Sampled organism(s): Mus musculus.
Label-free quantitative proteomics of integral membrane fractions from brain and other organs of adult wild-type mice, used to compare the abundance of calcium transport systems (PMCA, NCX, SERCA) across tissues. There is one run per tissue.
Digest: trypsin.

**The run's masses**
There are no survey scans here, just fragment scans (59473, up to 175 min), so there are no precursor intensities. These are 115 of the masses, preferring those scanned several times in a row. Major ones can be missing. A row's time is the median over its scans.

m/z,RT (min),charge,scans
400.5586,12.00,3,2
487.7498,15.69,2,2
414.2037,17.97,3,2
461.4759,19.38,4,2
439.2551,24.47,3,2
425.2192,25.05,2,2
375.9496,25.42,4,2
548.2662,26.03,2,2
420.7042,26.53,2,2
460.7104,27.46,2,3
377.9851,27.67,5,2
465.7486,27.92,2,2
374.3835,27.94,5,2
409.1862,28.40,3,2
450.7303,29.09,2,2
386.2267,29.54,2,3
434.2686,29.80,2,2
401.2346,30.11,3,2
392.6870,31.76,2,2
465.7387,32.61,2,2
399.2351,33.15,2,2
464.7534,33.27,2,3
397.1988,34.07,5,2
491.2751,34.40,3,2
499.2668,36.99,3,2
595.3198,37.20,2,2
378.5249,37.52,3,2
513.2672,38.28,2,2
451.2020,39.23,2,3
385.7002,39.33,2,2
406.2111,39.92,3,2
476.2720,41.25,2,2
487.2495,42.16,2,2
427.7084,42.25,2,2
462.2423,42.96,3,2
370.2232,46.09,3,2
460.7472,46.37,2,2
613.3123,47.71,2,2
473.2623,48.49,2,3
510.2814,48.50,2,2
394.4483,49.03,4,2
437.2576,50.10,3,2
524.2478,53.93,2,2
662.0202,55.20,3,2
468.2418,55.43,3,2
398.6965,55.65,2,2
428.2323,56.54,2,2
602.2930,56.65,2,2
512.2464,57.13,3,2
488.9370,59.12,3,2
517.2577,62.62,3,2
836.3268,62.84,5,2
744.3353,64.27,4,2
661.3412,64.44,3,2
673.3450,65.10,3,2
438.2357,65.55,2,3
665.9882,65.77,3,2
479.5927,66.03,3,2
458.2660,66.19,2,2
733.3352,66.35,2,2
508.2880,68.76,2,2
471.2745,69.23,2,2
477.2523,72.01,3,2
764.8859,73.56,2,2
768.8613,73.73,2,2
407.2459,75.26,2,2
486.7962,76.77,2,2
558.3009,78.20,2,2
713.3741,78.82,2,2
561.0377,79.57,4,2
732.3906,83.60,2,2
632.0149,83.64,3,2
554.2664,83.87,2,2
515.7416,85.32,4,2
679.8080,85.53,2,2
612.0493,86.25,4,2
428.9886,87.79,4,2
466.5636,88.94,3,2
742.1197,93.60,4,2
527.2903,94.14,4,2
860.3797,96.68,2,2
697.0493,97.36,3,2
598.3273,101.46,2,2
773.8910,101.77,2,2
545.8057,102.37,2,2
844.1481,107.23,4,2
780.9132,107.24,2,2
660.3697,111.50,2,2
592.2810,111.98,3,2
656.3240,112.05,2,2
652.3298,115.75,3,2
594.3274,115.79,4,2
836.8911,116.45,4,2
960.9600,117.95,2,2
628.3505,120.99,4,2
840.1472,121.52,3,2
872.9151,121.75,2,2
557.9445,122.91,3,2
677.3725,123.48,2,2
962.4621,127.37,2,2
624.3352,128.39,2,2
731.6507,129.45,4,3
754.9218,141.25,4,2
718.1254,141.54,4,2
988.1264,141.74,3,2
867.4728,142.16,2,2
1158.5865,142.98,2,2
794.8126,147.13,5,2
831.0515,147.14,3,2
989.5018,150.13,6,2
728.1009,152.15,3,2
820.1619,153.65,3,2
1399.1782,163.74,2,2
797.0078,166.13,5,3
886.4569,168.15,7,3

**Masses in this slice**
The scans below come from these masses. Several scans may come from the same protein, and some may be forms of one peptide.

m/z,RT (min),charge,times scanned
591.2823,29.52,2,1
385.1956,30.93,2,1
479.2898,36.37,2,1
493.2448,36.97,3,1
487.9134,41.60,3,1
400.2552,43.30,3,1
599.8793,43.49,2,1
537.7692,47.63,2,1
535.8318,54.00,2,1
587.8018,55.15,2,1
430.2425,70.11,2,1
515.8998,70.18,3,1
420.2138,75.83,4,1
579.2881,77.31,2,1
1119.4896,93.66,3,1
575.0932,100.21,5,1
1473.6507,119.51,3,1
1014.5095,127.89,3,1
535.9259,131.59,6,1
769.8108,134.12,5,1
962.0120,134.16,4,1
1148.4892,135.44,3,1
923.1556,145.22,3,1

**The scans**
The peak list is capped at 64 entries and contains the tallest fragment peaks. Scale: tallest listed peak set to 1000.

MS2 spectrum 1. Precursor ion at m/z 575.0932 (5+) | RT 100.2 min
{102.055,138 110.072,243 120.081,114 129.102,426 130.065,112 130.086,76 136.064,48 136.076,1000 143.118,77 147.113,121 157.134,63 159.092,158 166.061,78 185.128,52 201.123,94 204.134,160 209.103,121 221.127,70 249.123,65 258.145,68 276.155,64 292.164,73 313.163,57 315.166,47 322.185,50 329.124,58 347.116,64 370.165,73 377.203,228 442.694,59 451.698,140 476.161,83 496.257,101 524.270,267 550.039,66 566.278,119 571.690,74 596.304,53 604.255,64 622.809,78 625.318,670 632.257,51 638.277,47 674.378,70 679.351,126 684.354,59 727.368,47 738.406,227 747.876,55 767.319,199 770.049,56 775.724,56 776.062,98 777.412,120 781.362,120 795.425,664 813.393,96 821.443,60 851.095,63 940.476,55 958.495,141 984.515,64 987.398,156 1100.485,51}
Candidate peptides:
1. HALLEEENRVWHLVRPTDEVDEGK: 0.90
Protein: Plexin-B2 (Plxnb2, B2RXS4)
Peak annotations:
y1: 147.113
y2: 204.134
y11^2: 622.809
y12^2: 679.351
y13^2: 747.876
y19^3: 770.049
b2: 209.103
b3: 322.185
b10^2: 596.304
b19^3: 775.724
y1-H2O: 129.102
y1-NH3: 130.086
y3-H2O: 315.166
precursor-NH3^5: 571.690
Imm-E: 102.055
Imm-H: 110.072
Imm-W: 159.092
b19^3 13C: 776.062

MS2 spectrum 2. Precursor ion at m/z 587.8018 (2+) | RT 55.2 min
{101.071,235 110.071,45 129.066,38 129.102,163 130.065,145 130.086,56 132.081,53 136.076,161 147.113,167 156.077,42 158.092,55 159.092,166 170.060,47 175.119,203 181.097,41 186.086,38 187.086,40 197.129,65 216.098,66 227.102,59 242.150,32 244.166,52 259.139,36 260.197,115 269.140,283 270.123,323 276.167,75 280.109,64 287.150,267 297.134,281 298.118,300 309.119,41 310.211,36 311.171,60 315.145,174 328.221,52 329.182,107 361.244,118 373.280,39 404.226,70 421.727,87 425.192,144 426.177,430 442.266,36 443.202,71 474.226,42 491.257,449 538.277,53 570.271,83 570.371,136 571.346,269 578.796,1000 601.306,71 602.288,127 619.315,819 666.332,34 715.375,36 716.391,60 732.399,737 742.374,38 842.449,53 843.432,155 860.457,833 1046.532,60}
Candidate peptides:
1. QWQIQSQTR: 0.99
Protein: Organic cation/carnitine transporter 2 (Slc22a5, Q9Z0E8)
Peak annotations:
y1: 175.119
y2: 276.167
y3: 404.226
y4: 491.257
y5: 619.315
y6: 732.399
y7: 860.457
y8: 1046.532
b2: 315.145
b3: 443.202
y1-NH3: 158.092
y2-NH3: 259.139
y4-NH3: 474.226
y5-H2O: 601.306
y5-NH3: 602.288
y6-NH3: 715.375
y7-H2O: 842.449
y7-NH3: 843.432
y7-H2O^2: 421.727
b2-H2O: 297.134
b2-NH3: 298.118
b3-H2O: 425.192
b3-NH3: 426.177
b4-H2O: 538.277
b5-H2O: 666.332
a1: 101.071
a2: 287.150
precursor-H2O^2: 578.796
int. QS: 216.098
int. QI: 242.150
int. IQS-H2O: 311.171
int. IQS: 329.182
Imm-W: 159.092

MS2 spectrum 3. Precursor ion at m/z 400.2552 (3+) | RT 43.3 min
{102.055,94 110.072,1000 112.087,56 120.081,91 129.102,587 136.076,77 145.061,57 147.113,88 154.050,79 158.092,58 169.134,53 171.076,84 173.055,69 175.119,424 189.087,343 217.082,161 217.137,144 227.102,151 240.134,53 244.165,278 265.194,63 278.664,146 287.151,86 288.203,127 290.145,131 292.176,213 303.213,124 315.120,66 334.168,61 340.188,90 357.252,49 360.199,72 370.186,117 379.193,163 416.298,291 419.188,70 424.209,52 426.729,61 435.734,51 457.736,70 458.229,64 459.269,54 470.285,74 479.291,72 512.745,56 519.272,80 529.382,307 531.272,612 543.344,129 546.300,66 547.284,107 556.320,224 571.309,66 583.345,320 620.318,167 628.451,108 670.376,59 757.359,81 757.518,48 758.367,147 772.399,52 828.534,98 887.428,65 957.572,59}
Candidate peptides:
1. IKEAEVIIRK: 0.99
Protein: Organic cation/carnitine transporter 2 (Slc22a5, Q9Z0E8) (or a close relative)
Peak annotations:
y1: 147.113
y2: 303.213
y3: 416.298
y4: 529.382
y4^2: 265.194
y5: 628.451
y7: 828.534
y8: 957.572
y8^2: 479.291
b5: 571.309
b6: 670.376
y1-H2O: 129.102
y8-H2O^2: 470.285
Imm-E: 102.055
Imm-R-NH3: 112.087

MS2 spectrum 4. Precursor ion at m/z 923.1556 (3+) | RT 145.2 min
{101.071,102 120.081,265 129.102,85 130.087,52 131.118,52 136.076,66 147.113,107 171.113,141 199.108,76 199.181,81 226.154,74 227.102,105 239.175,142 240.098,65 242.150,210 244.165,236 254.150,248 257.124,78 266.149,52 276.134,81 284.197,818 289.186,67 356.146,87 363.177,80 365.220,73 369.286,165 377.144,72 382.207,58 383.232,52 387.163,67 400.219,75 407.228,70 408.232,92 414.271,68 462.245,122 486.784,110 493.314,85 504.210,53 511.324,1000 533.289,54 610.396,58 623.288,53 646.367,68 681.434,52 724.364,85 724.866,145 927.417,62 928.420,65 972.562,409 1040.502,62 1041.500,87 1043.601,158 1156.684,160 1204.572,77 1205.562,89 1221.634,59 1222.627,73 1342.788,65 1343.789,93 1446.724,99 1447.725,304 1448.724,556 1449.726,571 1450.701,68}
Candidate peptides:
1. GTLQQFVDNFFQSVLAPGHAVPPAVK: 0.90
Protein: Plexin-B2 (Plxnb2, B2RXS4)
Peak annotations:
y1: 147.113
y4: 414.271
y5: 511.324
y6: 610.396
y7: 681.434
y10: 972.562
y10^2: 486.784
y11: 1043.601
y12: 1156.684
y14: 1342.788
b4: 400.219
y1-H2O: 129.102
y1-NH3: 130.087
b3-H2O: 254.150
b4-H2O: 382.207
a3: 244.165
int. PPA: 266.149
int. VLA: 284.197
int. APGH: 363.177
int. AVPP: 365.220
int. DNF: 377.144
int. PGHAV: 462.245
Imm-Q: 101.071
Imm-F: 120.081
y14 13C: 1343.789

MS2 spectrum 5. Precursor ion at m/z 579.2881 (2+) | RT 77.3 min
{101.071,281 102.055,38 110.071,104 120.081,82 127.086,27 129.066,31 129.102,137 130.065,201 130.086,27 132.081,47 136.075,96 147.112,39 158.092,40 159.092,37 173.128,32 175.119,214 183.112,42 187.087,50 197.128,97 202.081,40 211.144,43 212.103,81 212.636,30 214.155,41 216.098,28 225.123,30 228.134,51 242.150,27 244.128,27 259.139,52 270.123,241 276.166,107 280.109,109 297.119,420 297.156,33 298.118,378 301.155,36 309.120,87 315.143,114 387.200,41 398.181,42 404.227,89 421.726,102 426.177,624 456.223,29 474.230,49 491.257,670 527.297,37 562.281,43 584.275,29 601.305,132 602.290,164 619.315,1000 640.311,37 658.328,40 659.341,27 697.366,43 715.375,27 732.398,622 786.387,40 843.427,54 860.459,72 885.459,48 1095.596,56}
Relative to scan 2, this peptide measures about 17.03 Da lighter. Shared peaks include that scan's y1, y2, y3, y4, y5, y6 and y7. Moved by the same mass: scan 2's b2 to 298.118, b3 to 426.177.
Candidate peptides:
1. [Gln->pyro-Glu]-QWQIQSQTR: 0.99
Protein: Organic cation/carnitine transporter 2 (Slc22a5, Q9Z0E8)
Peak annotations:
y1: 175.119
y2: 276.166
y3: 404.227
y4: 491.257
y5: 619.315
y6: 732.398
y7: 860.459
b2: 298.118
b3: 426.177
y1-NH3: 158.092
y2-NH3: 259.139
y3-NH3: 387.200
y4-NH3: 474.230
y5-H2O: 601.305
y5-NH3: 602.290
y5-H2O^2: 301.155
y6-NH3: 715.375
y7-NH3: 843.427
y7-H2O^2: 421.726
b2-H2O: 280.109
a2: 270.123
a3: 398.181
int. QI-CO: 214.155
int. QS: 216.098
int. QI: 242.150
int. WQ: 315.143
Imm-Q: 101.071
Imm-W: 159.092

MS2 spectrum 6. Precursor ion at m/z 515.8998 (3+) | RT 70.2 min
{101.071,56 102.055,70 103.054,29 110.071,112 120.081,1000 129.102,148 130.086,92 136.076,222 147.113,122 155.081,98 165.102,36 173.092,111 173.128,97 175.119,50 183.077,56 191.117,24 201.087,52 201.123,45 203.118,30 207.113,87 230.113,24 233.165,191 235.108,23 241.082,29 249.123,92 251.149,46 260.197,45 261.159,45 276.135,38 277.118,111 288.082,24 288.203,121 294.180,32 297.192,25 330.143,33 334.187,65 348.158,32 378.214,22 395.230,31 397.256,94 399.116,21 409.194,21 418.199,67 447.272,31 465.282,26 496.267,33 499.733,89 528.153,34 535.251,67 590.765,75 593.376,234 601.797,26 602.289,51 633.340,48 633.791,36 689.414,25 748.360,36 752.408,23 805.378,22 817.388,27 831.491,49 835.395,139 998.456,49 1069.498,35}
Candidate peptides:
1. EAFEAYSDHTTFK: 0.99
Protein: Plexin-B2 (Plxnb2, B2RXS4)
Peak annotations:
y1: 147.113
y2: 294.180
y3: 395.230
y5: 633.340
y6: 748.360
y7: 835.395
y7^2: 418.199
y8: 998.456
y8^2: 499.733
y9: 1069.498
y9^2: 535.251
b2: 201.087
b3: 348.158
y1-H2O: 129.102
y1-NH3: 130.086
y7-H2O: 817.388
y7-H2O^2: 409.194
y10-H2O^2: 590.765
b2-H2O: 183.077
b3-H2O: 330.143
a1: 102.055
a2: 173.092
int. AY-CO: 207.113
int. AY: 235.108
int. TF: 249.123
int. FE: 277.118
Imm-H: 110.071
Imm-F: 120.081
Imm-Y: 136.076

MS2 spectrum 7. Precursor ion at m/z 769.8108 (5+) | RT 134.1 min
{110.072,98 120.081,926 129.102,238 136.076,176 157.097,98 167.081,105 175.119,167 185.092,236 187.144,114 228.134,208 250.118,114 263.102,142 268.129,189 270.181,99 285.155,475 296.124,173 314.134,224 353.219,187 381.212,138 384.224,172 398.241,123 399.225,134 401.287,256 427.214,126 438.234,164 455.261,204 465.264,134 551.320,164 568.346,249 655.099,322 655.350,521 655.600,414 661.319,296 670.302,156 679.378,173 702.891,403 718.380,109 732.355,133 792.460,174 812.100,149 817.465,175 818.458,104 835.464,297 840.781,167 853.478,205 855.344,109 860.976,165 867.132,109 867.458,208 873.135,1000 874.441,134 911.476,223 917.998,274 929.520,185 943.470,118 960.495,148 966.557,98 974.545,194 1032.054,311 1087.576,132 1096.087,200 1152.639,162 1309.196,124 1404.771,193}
Candidate peptides:
1. INGIVAPSTIFDPSELQDLNSTKPQLHHIYDLIR: 0.99
Protein: Organic cation/carnitine transporter 2 (Slc22a5, Q9Z0E8)
Peak annotations:
y1: 175.119
y3: 401.287
y5: 679.378
y6: 792.460
y7: 929.520
y7^2: 465.264
y11: 1404.771
y11^2: 702.891
y13^2: 817.465
y14^2: 860.976
y15^2: 917.998
y16^2: 974.545
y17^2: 1032.054
y18^2: 1096.087
y19^2: 1152.639
y21^3: 840.781
y22^2: 1309.196
y22^3: 873.135
y23^3: 911.476
y24^3: 960.495
b2: 228.134
b3: 285.155
b4: 398.241
b6: 568.346
b9: 853.478
b10: 966.557
y18-NH3^2: 1087.576
b3-NH3: 268.129
b4-NH3: 381.212
b6-NH3: 551.320
b9-H2O: 835.464
int. PS-CO: 157.097
int. PS-H2O: 167.081
int. PS: 185.092
int. FD: 263.102
int. GIV: 270.181
int. PSE-H2O: 296.124
int. PSE: 314.134
int. NGIV: 384.224
int. PSTI: 399.225
int. TKPQ: 455.261
int. PSTIFD: 661.319
int. PSELQD: 670.302
Imm-H: 110.072
Imm-F: 120.081
Imm-Y: 136.076

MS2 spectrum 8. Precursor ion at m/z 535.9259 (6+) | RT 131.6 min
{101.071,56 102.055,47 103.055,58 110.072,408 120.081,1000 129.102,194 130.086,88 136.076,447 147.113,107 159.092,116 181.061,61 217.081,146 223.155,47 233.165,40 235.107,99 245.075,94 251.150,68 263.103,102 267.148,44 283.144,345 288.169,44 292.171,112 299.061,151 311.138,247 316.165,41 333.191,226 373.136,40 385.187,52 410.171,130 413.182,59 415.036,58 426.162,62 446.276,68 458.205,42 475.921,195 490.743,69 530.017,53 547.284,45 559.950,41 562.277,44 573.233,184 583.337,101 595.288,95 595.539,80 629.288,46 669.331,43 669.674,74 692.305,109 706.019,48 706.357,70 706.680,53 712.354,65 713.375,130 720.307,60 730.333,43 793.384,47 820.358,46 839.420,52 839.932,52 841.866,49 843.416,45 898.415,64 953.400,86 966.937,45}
Candidate peptides:
1. YFFDFLDEQAEKHDIRDEDTIHIWK: 0.99
Protein: Plexin-B2 (Plxnb2, B2RXS4)
Peak annotations:
y1: 147.113
y2: 333.191
y3: 446.276
y4: 583.337
y4^2: 292.171
y11^2: 713.375
y11^3: 475.921
y13^2: 839.420
y13^3: 559.950
y19^3: 793.384
b2: 311.138
b3: 458.205
b4: 573.233
b5: 720.307
y1-H2O: 129.102
y1-NH3: 130.086
y2-NH3: 316.165
a2: 283.144
a5: 692.305
int. DT: 217.081
int. IH-CO: 223.155
int. FD-CO: 235.107
int. DE: 245.075
int. IH: 251.150
int. FD: 263.103
int. DEQ: 373.136
int. FFD: 410.171
Imm-Q: 101.071
Imm-E: 102.055
Imm-H: 110.072
Imm-F: 120.081
Imm-Y: 136.076
Imm-W: 159.092

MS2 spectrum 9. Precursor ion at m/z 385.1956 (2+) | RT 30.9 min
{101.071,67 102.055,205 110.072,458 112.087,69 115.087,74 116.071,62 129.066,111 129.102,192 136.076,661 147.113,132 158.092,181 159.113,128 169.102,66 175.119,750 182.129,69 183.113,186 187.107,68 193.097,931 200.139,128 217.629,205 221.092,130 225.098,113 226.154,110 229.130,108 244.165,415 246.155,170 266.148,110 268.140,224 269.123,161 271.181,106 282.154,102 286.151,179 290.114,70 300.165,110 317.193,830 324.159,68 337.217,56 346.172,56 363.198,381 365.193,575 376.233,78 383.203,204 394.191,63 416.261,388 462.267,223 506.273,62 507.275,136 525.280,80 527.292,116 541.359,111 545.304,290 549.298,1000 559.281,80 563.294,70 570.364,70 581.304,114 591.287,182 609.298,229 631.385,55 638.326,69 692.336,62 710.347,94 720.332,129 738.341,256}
Candidate peptides:
1. GYSVSTR: 0.95
Protein: Plexin-B2 (Plxnb2, B2RXS4)
Peak annotations:
y1: 175.119
y3: 363.198
y4: 462.267
y5: 549.298
b2: 221.092
y1-NH3: 158.092
y3-NH3: 346.172
y5-H2O^2: 266.148
b3-H2O: 290.114
a2: 193.097
Imm-R-NH3: 112.087
Imm-Y: 136.076

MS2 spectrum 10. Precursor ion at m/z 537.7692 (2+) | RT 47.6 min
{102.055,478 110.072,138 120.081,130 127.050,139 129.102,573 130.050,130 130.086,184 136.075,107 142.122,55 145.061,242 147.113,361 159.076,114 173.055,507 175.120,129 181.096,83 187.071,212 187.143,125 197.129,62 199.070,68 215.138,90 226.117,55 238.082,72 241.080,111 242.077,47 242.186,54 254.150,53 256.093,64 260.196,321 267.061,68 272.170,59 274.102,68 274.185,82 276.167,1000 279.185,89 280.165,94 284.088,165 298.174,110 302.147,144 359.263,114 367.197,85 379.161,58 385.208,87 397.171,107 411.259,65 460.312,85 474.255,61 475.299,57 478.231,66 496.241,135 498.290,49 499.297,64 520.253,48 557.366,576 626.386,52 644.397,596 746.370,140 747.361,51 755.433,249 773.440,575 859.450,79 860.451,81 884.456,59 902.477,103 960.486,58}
Candidate peptides:
1. DGEESPTVLK: 0.99
Protein: Organic cation/carnitine transporter 2 (Slc22a5, Q9Z0E8)
Peak annotations:
y1: 147.113
y2: 260.196
y3: 359.263
y4: 460.312
y5: 557.366
y5^2: 279.185
y6: 644.397
y7: 773.440
y8: 902.477
b2: 173.055
y1-H2O: 129.102
y1-NH3: 130.086
y2-H2O: 242.186
y6-H2O: 626.386
y7-H2O: 755.433
b3-H2O: 284.088
a2: 145.061
a3: 274.102
int. GE-CO: 159.076
int. GE: 187.071
int. PTV-H2O: 280.165
int. PTV: 298.174
int. SPTV: 385.208
int. PTVL: 411.259
Imm-E: 102.055

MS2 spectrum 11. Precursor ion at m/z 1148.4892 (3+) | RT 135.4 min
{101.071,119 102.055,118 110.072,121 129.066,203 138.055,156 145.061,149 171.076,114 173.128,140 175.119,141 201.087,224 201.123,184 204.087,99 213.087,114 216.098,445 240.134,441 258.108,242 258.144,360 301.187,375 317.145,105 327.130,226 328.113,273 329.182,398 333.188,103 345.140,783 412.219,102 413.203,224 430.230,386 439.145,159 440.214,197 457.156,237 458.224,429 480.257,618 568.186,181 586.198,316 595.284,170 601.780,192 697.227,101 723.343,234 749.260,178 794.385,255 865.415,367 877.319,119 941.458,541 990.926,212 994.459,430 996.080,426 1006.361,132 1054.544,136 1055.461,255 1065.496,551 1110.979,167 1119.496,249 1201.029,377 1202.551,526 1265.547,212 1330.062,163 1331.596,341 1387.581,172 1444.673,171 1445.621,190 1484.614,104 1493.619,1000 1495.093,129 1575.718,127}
Candidate peptides:
1. LSGAEPDDEEYQEFEEMLEHAEAAQDFASR: 0.99
Protein: Vacuole membrane protein 1 (Vmp1, Q99KU0)
Peak annotations:
y1: 175.119
y3: 333.188
y4: 480.257
y5: 595.284
y6: 723.343
y7: 794.385
y8: 865.415
y9: 994.459
y10: 1065.496
y11: 1202.551
y11^2: 601.780
y12: 1331.596
y13: 1444.673
y14: 1575.718
y18^2: 1055.461
y19^2: 1119.496
y20^2: 1201.029
y21^2: 1265.547
y22^2: 1330.062
y23^2: 1387.581
y25^2: 1493.619
b2: 201.123
b3: 258.144
b4: 329.182
b5: 458.224
y19-NH3^2: 1110.979
y25-H2O^2: 1484.614
b3-H2O: 240.134
b5-H2O: 440.214
a2: 173.128
a4: 301.187
a5: 430.230
int. GA: 129.066
int. SG: 145.061
int. AE: 201.087
int. PD: 213.087
int. SGA: 216.098
int. QE: 258.108
int. PDD: 328.113
int. SGAE: 345.140
int. EPDD: 457.156
int. PDDEE: 586.198
int. PDDEEY: 749.260
Imm-Q: 101.071
Imm-E: 102.055
Imm-H: 110.072

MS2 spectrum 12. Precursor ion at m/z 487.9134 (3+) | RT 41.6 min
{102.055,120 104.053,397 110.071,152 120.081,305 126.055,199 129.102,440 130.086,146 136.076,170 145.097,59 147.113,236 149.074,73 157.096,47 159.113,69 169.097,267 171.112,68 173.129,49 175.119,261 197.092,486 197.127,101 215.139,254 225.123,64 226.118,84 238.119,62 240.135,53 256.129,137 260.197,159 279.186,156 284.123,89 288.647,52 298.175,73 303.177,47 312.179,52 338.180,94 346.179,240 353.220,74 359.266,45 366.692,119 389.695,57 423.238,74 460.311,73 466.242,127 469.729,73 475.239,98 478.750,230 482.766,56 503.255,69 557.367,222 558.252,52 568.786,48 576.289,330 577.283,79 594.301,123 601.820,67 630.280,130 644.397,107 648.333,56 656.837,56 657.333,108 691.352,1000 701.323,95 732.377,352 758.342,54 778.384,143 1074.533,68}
Compared with scan 10, the neutral mass is about 387.19 Da heavier. The peaks in common include that scan's y1, y2, y3, y4, y5, y5^2 and y6.
Candidate peptides:
1. MQKDGEESPTVLK: 0.99
Protein: Organic cation/carnitine transporter 2 (Slc22a5, Q9Z0E8)
Peak annotations:
y1: 147.113
y2: 260.197
y3: 359.266
y4: 460.311
y5: 557.367
y5^2: 279.186
y6: 644.397
y10: 1074.533
y11^2: 601.820
y1-H2O: 129.102
y1-NH3: 130.086
y12-H2O^2: 656.837
y12-NH3^2: 657.333
Imm-E: 102.055
Imm-M: 104.053

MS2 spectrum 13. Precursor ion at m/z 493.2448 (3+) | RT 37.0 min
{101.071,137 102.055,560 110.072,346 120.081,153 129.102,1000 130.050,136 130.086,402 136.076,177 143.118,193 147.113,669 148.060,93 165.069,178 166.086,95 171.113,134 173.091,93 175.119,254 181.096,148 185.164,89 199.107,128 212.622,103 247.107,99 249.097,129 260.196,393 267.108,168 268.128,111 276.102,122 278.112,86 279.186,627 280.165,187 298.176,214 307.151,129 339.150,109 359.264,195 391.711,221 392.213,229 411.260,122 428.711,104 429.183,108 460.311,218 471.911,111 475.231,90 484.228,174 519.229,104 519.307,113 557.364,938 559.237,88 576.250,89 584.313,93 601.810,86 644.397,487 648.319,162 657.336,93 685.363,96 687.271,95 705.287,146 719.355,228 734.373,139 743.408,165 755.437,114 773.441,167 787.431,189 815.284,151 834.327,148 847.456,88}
Against scan 12, this peptide measures about 15.99 Da heavier. The peaks in common include scan 12's y1, y2, y3, y4, y5, y5^2, y6 and y11^2.
Candidate peptides:
1. M[Oxidation]QKDGEESPTVLK: 0.99
Protein: Organic cation/carnitine transporter 2 (Slc22a5, Q9Z0E8)
Peak annotations:
y1: 147.113
y2: 260.196
y3: 359.264
y4: 460.311
y5: 557.364
y5^2: 279.186
y6: 644.397
y7: 773.441
y11^2: 601.810
b2: 276.102
b4: 519.229
b5: 576.250
b6: 705.287
b7: 834.327
y1-H2O: 129.102
y1-NH3: 130.086
y7-H2O: 755.437
y12-NH3^2: 657.336
b6-H2O: 687.271
precursor-CH4SO^3: 471.911
int. PTV-H2O: 280.165
int. PTV: 298.176
int. PTVL: 411.260
Imm-Q: 101.071
Imm-E: 102.055

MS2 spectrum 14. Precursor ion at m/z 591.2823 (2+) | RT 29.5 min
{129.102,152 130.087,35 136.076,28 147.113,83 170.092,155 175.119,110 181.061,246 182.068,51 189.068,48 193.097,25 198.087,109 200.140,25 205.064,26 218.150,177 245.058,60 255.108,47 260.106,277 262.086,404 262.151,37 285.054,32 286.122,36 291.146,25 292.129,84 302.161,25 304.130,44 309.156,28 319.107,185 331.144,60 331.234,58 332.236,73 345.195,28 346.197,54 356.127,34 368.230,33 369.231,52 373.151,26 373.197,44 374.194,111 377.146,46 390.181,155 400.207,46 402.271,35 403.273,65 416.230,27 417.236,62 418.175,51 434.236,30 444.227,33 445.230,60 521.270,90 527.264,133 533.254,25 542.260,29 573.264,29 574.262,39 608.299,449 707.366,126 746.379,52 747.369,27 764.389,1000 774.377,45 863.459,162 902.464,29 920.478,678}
Candidate peptides:
1. NM[Oxidation]GVGVSSTASR: 0.99
Protein: Organic cation/carnitine transporter 2 (Slc22a5, Q9Z0E8) (or a close relative)
Peak annotations:
y1: 175.119
y2: 262.151
y4: 434.236
y5: 521.270
y6: 608.299
y7: 707.366
y8: 764.389
y9: 863.459
y10: 920.478
b2: 262.086
b3: 319.107
b4: 418.175
b6: 574.262
y8-H2O: 746.379
y8-NH3: 747.369
y10-H2O: 902.464
b2-CH4SO: 198.087
b2-NH3: 245.058
b3-CH4SO: 255.108
a4: 390.181
int. M[Oxidation]G: 205.064
int. M[Oxidation]GV: 304.130

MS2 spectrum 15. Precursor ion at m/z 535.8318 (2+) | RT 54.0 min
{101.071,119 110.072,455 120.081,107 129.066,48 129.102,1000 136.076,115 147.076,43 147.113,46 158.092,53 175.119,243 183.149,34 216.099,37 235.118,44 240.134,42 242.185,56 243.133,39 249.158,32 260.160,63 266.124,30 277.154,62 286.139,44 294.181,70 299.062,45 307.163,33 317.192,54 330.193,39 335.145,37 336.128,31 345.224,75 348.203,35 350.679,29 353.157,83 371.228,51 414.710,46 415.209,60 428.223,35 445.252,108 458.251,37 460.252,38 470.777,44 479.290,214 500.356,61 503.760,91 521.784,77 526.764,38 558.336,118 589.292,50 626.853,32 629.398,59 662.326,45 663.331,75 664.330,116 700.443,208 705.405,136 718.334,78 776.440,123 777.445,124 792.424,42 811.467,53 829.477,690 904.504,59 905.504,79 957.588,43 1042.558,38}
Against scan 3, the neutral mass is about 128.09 Da lighter. Moved by the same mass: scan 3's y2 to 175.119 (y1 here), y5 to 500.356 (y4 here), y7 to 700.443 (y6 here), y8 to 829.477 (y7 here).
Candidate peptides:
1. IKEAEVIIR: 0.99
Protein: Organic cation/carnitine transporter 2 (Slc22a5, Q9Z0E8) (or a close relative)
Peak annotations:
y1: 175.119
y4: 500.356
y5: 629.398
y6: 700.443
y7: 829.477
y8^2: 479.290
b2: 242.185
b3: 371.228
y1-NH3: 158.092
y7-H2O: 811.467
y8-NH3^2: 470.777
b5-H2O^2: 277.154
Likely also present: TNHPLHQAFLQAAR (3+), giving b2 216.099, y3 317.192, b3 353.157, y4 445.252, y5 558.336, y6 705.405, y7 776.440, y8 904.504

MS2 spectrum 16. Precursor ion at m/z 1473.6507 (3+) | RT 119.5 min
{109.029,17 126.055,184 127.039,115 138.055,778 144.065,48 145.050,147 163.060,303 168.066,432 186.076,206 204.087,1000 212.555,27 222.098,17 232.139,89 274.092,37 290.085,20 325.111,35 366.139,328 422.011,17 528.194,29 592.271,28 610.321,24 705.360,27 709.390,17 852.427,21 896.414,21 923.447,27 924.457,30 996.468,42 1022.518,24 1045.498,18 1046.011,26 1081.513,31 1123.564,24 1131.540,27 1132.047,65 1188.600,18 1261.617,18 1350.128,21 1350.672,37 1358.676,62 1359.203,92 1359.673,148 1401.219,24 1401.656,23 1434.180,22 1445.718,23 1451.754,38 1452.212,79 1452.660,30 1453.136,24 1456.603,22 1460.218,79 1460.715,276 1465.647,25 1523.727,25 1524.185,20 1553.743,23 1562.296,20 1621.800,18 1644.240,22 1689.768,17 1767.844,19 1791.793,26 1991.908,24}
Candidate peptides:
1. GGLN[Glycan:HexNAc2Hex8]LTAVTVTAENDHTVAFLGTSDGR: 0.90
Protein: Plexin-B2 (Plxnb2, B2RXS4)
Peak annotations:
y2: 232.139
y6: 592.271
y7: 705.360
y8: 852.427
y9: 923.447
y10: 1022.518
y11: 1123.564
y16: 1689.768
y20^2: 1045.498
y22^2: 1131.540
b7-NH3: 610.321
b8-NH3: 709.390
b19-NH3^2: 924.457
ox HexNAc fragment: 138.055
ox HexNAc fragment: 144.065
ox HexNAc-2H2O: 168.066
ox HexNAc-H2O: 186.076
ox HexNAc: 204.087
ox HexHexNAc: 366.139
ox Hex2HexNAc: 528.194
Y0^2: 1358.676
Y1^2: 1460.218
y22^2 13C: 1132.047

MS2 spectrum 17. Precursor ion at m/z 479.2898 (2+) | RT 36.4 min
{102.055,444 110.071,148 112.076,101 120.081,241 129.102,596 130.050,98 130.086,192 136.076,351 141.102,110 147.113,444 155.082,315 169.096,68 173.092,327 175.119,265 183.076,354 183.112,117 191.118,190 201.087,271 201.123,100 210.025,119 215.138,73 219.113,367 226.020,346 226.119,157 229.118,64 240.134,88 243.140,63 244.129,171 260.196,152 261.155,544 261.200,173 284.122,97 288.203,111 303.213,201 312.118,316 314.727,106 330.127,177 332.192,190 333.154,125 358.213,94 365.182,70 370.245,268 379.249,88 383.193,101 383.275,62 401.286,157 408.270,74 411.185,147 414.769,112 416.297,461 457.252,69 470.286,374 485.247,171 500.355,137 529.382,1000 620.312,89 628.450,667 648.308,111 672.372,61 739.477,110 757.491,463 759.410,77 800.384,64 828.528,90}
Compared with scan 3, the neutral mass is about 241.18 Da lighter. The peaks in common include that scan's y1, y2, y3, y4, y5 and y7. Moved by the same mass: scan 3's b5 to 330.127 (b3 here).
Candidate peptides:
1. EAEVIIRK: 0.99
Protein: Organic cation/carnitine transporter 2 (Slc22a5, Q9Z0E8) (or a close relative)
Peak annotations:
y1: 147.113
y2: 303.213
y3: 416.297
y4: 529.382
y5: 628.450
y5^2: 314.727
y6: 757.491
y6^2: 379.249
y7: 828.528
y7^2: 414.769
b2: 201.087
b3: 330.127
y1-H2O: 129.102
y1-NH3: 130.086
y6-H2O: 739.477
y6-H2O^2: 370.245
b2-H2O: 183.076
b3-H2O: 312.118
b4-H2O: 411.185
a1: 102.055
a2: 173.092
precursor-H2O^2: 470.286
int. EV-CO: 201.123
int. EV: 229.118
int. IIR: 383.275

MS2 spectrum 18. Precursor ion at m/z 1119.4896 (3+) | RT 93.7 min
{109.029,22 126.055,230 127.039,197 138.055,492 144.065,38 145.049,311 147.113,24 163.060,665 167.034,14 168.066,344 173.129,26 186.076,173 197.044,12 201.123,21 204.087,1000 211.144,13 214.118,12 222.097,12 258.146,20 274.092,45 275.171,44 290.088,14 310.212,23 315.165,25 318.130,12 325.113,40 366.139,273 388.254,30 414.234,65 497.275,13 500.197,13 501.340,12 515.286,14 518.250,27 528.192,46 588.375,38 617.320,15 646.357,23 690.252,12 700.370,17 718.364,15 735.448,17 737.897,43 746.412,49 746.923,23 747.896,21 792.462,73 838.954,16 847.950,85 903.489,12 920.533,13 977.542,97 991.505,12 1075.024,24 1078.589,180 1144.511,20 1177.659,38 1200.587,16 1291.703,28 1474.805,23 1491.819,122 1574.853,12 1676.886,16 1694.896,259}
Candidate peptides:
1. SINVTGQGFSLIQK carrying about 1865 Da of N-glycan of unsettled composition: 0.90
Protein: Plexin-B2 (Plxnb2, B2RXS4)
Peak annotations:
y1: 147.113
y2: 275.171
y3: 388.254
y4: 501.340
y5: 588.375
y6: 735.448
y7: 792.462
y8: 920.533
y9: 977.542
y10: 1078.589
y11: 1177.659
y12: 1291.703
y12^2: 646.357
b2: 201.123
b3: 315.165
b4: 414.234
b5: 515.286
b7: 700.370
y2-NH3: 258.146
y8-NH3: 903.489
b5-H2O: 497.275
a2: 173.129
ox HexNAc fragment: 138.055
ox HexNAc fragment: 144.065
ox HexNAc-2H2O: 168.066
ox HexNAc-H2O: 186.076
ox HexNAc: 204.087
ox HexHexNAc: 366.139
ox Hex2HexNAc: 528.192
Y0^2: 746.412
Y1^2: 847.950
Y0: 1491.819
Y1: 1694.896
int. NV: 214.118

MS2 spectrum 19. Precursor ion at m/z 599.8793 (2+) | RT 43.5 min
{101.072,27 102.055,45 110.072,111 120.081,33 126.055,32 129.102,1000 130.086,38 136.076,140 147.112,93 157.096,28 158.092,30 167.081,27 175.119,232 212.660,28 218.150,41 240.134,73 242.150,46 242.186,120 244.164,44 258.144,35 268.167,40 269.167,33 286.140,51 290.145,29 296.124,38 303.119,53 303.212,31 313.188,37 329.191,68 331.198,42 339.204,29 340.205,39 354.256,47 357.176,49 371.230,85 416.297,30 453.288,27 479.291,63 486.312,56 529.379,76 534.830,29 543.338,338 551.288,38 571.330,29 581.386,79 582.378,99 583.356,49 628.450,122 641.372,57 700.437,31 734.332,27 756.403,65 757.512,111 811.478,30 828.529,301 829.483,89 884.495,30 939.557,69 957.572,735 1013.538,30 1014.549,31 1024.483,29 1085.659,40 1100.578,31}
The same neutral mass as scan 3, at another charge and at about the same time. The peaks in common include that scan's y1, y2, y3, y4, y5, y7, y8 and y8^2.
Candidate peptides:
1. IKEAEVIIRK: 0.99
Protein: Organic cation/carnitine transporter 2 (Slc22a5, Q9Z0E8) (or a close relative)
Peak annotations:
y1: 147.112
y2: 303.212
y3: 416.297
y4: 529.379
y5: 628.450
y7: 828.529
y8: 957.572
y8^2: 479.291
y9: 1085.659
y9^2: 543.338
b2: 242.186
b3: 371.230
y1-H2O: 129.102
y1-NH3: 130.086
y8-H2O: 939.557
Imm-E: 102.055

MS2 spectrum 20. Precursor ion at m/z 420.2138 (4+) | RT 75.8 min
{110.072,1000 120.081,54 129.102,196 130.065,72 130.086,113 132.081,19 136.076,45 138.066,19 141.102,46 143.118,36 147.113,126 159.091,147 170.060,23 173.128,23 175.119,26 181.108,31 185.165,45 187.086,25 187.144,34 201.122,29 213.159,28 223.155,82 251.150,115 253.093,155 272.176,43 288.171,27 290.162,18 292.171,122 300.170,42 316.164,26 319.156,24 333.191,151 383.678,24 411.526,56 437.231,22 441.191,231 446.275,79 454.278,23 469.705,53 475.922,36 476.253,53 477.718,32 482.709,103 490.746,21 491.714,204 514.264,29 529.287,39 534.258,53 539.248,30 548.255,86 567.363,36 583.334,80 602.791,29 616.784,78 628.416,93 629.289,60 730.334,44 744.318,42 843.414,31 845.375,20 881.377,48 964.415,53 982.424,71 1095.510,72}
Relative to scan 8, the neutral mass is about 1532.69 Da lighter. Recurring here: that scan's y1, y2, y3, y4, y4^2 and y11^3.
Candidate peptides:
1. HDIRDEDTIHIWK: 0.99
Protein: Plexin-B2 (Plxnb2, B2RXS4)
Peak annotations:
y1: 147.113
y2: 333.191
y3: 446.275
y4: 583.334
y4^2: 292.171
y11^3: 475.922
y12^3: 514.264
b2: 253.093
b5^2: 319.156
b6^2: 383.678
b7: 881.377
b7^2: 441.191
b8: 982.424
b8^2: 491.714
b9: 1095.510
b9^2: 548.255
b10^2: 616.784
b10^3: 411.526
y1-H2O: 129.102
y1-NH3: 130.086
y2-NH3: 316.164
b8-H2O: 964.415
b8-H2O^2: 482.709
b9-H2O^2: 539.248
int. IH-CO: 223.155
int. IH: 251.150
int. IW-CO: 272.176
int. IW: 300.170
int. HIW: 437.231
Imm-H: 110.072
Imm-W: 159.091
y11^3 13C: 476.253

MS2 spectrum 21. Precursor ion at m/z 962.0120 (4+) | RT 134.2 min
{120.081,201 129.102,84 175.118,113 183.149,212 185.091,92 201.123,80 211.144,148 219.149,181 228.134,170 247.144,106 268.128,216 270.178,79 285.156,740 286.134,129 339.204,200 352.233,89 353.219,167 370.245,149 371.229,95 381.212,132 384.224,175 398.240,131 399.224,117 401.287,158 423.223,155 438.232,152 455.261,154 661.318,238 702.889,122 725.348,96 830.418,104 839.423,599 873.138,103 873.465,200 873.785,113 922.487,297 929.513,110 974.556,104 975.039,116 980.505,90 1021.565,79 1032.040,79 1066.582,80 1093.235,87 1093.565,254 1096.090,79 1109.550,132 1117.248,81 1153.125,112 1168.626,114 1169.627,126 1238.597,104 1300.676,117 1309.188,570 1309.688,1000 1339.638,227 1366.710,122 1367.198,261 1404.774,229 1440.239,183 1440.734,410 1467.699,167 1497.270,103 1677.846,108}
The same neutral mass as scan 7, in a different charge state and at about the same time. The peaks in common include that scan's y1, y3, y7, y11, y11^2, y18^2, y22^2 and y22^3.
Candidate peptides:
1. INGIVAPSTIFDPSELQDLNSTKPQLHHIYDLIR: 0.90
Protein: Organic cation/carnitine transporter 2 (Slc22a5, Q9Z0E8)
Peak annotations:
y1: 175.118
y3: 401.287
y7: 929.513
y8: 1066.582
y11: 1404.774
y11^2: 702.889
y18^2: 1096.090
y22^2: 1309.188
y22^3: 873.138
y23^2: 1366.710
y24^2: 1440.239
y28^3: 1093.235
b2: 228.134
b3: 285.156
b4: 398.240
y22-NH3^2: 1300.676
b3-NH3: 268.128
b4-NH3: 381.212
a4: 370.245
int. PQL: 339.204
int. NGIV: 384.224
int. PSTI: 399.224
int. TKPQ: 455.261
int. PSTIFD: 661.318
Imm-F: 120.081
y22^3 13C: 873.465
y28^3 13C: 1093.565
y22^2 13C: 1309.688
y24^2 13C: 1440.734

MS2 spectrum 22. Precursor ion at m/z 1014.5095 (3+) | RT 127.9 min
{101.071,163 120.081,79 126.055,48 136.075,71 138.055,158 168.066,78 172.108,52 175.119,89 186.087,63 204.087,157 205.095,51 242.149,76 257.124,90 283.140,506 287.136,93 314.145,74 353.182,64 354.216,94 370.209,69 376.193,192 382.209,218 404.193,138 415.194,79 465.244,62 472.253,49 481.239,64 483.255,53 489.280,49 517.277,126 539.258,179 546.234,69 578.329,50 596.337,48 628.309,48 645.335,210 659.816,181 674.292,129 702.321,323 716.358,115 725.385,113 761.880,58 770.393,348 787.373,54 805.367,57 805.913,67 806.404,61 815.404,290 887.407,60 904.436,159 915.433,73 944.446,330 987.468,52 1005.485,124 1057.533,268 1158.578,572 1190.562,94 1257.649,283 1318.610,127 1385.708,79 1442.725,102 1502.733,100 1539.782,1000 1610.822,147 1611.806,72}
Candidate peptides:
1. FGAQLQC[Carbamidomethyl]VTGQQLAPGQVTLEIYYGGSR: 0.99
Protein: Plexin-B2 (Plxnb2, B2RXS4)
Peak annotations:
y1: 175.119
y4: 376.193
y5: 539.258
y6: 702.321
y7: 815.404
y8: 944.446
y9: 1057.533
y10: 1158.578
y11: 1257.649
y12: 1385.708
y13: 1442.725
y14: 1539.782
y14^2: 770.393
y15: 1610.822
y15^2: 805.913
b2: 205.095
b4: 404.193
b5: 517.277
b6: 645.335
b7: 805.367
b8: 904.436
b9: 1005.485
b11: 1190.562
b12: 1318.610
b14: 1502.733
y14-NH3^2: 761.880
b6-NH3: 628.309
b8-NH3: 887.407
b9-H2O: 987.468
a5: 489.280
int. GQ: 186.087
int. QL: 242.149
int. QQ: 257.124
int. PGQ: 283.140
int. TGQ: 287.136
int. GQQ: 314.145
int. QLQ: 370.209
int. PGQV: 382.209
int. TGQQ: 415.194
int. PGQVT: 483.255
int. PGQVTL: 596.337
Imm-Q: 101.071
Imm-F: 120.081
Imm-Y: 136.075

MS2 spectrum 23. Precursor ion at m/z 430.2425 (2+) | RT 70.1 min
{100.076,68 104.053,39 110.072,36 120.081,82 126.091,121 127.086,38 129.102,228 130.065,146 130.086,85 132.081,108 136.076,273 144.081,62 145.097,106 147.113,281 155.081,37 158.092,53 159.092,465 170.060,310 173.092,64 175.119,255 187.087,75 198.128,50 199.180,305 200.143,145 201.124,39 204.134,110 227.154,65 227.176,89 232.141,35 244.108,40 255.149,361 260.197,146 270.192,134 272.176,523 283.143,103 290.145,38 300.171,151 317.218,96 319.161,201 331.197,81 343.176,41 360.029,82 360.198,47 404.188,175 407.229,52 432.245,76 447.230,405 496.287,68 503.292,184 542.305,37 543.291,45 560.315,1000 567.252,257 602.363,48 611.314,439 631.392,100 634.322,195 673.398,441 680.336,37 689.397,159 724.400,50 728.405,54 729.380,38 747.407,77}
Candidate peptides:
1. WLLSQGR: 0.50
2. WLISQGR: 0.50
Protein: Organic cation/carnitine transporter 2 (Slc22a5, Q9Z0E8) (or a close relative)
Peak annotations under the best match:
y1: 175.119
y2: 232.141
y3: 360.198
y4: 447.230
y5: 560.315
y6: 673.398
b2: 300.171
y1-NH3: 158.092
y3-NH3: 343.176
y5-H2O: 542.305
y5-NH3: 543.291
b5-NH3: 611.314
a2: 272.176
int. LL-CO: 199.180
int. LS: 201.124
int. LL: 227.176
Imm-W: 159.092
Likely also present: RLPEDLYNDR (3+), giving b2 270.192, y2 290.145, y3 404.188, b4 496.287, y4 567.252, y5 680.336, b6 724.400

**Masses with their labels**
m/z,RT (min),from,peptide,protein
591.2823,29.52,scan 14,NM[Oxidation]GVGVSSTASR,Slc22a5 (or a close relative)
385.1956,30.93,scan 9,GYSVSTR,Plxnb2
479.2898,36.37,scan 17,EAEVIIRK,Slc22a5 (or a close relative)
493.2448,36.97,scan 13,M[Oxidation]QKDGEESPTVLK,Slc22a5
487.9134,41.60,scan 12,MQKDGEESPTVLK,Slc22a5
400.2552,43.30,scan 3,IKEAEVIIRK,Slc22a5 (or a close relative)
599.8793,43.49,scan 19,IKEAEVIIRK,Slc22a5 (or a close relative)
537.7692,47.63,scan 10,DGEESPTVLK,Slc22a5
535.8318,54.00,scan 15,IKEAEVIIR,Slc22a5 (or a close relative)
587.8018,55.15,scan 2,QWQIQSQTR,Slc22a5
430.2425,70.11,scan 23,WLLSQGR (I or L uncertain),Slc22a5 (or a close relative)
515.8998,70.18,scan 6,EAFEAYSDHTTFK,Plxnb2
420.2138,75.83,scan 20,HDIRDEDTIHIWK,Plxnb2
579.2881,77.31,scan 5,[Gln->pyro-Glu]-QWQIQSQTR,Slc22a5
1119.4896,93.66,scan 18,"SINVTGQGFSLIQK with an N-glycan of about 1865 Da, composition not settled",Plxnb2
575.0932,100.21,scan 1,HALLEEENRVWHLVRPTDEVDEGK,Plxnb2
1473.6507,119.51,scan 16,GGLN[Glycan:HexNAc2Hex8]LTAVTVTAENDHTVAFLGTSDGR,Plxnb2
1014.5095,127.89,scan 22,FGAQLQC[Carbamidomethyl]VTGQQLAPGQVTLEIYYGGSR,Plxnb2
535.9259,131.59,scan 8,YFFDFLDEQAEKHDIRDEDTIHIWK,Plxnb2
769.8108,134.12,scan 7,INGIVAPSTIFDPSELQDLNSTKPQLHHIYDLIR,Slc22a5
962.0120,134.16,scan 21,INGIVAPSTIFDPSELQDLNSTKPQLHHIYDLIR,Slc22a5
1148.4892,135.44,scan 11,LSGAEPDDEEYQEFEEMLEHAEAAQDFASR,Vmp1
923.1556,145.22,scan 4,GTLQQFVDNFFQSVLAPGHAVPPAVK,Plxnb2

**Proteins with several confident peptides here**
- Scans 1, 4, 6, 8, 9, 16, 18, 20 and 22: 9 peptides of Plexin-B2 (Plxnb2, B2RXS4). These scans cover residues 195-207, 390-416, 854-860, 945-972, 1003-1016, 1583-1606 and 1634-1684 of its 1842 residues.
- Scans 2, 3, 5, 7, 10, 12, 13, 14, 15, 17, 19, 21 and 23: 9 peptides of Organic cation/carnitine transporter 2 (Slc22a5, Q9Z0E8). These scans cover residues 283-299, 303-336, 460-471 and 532-553 of its 557 residues. 5 of the peptides could also come from a close relative.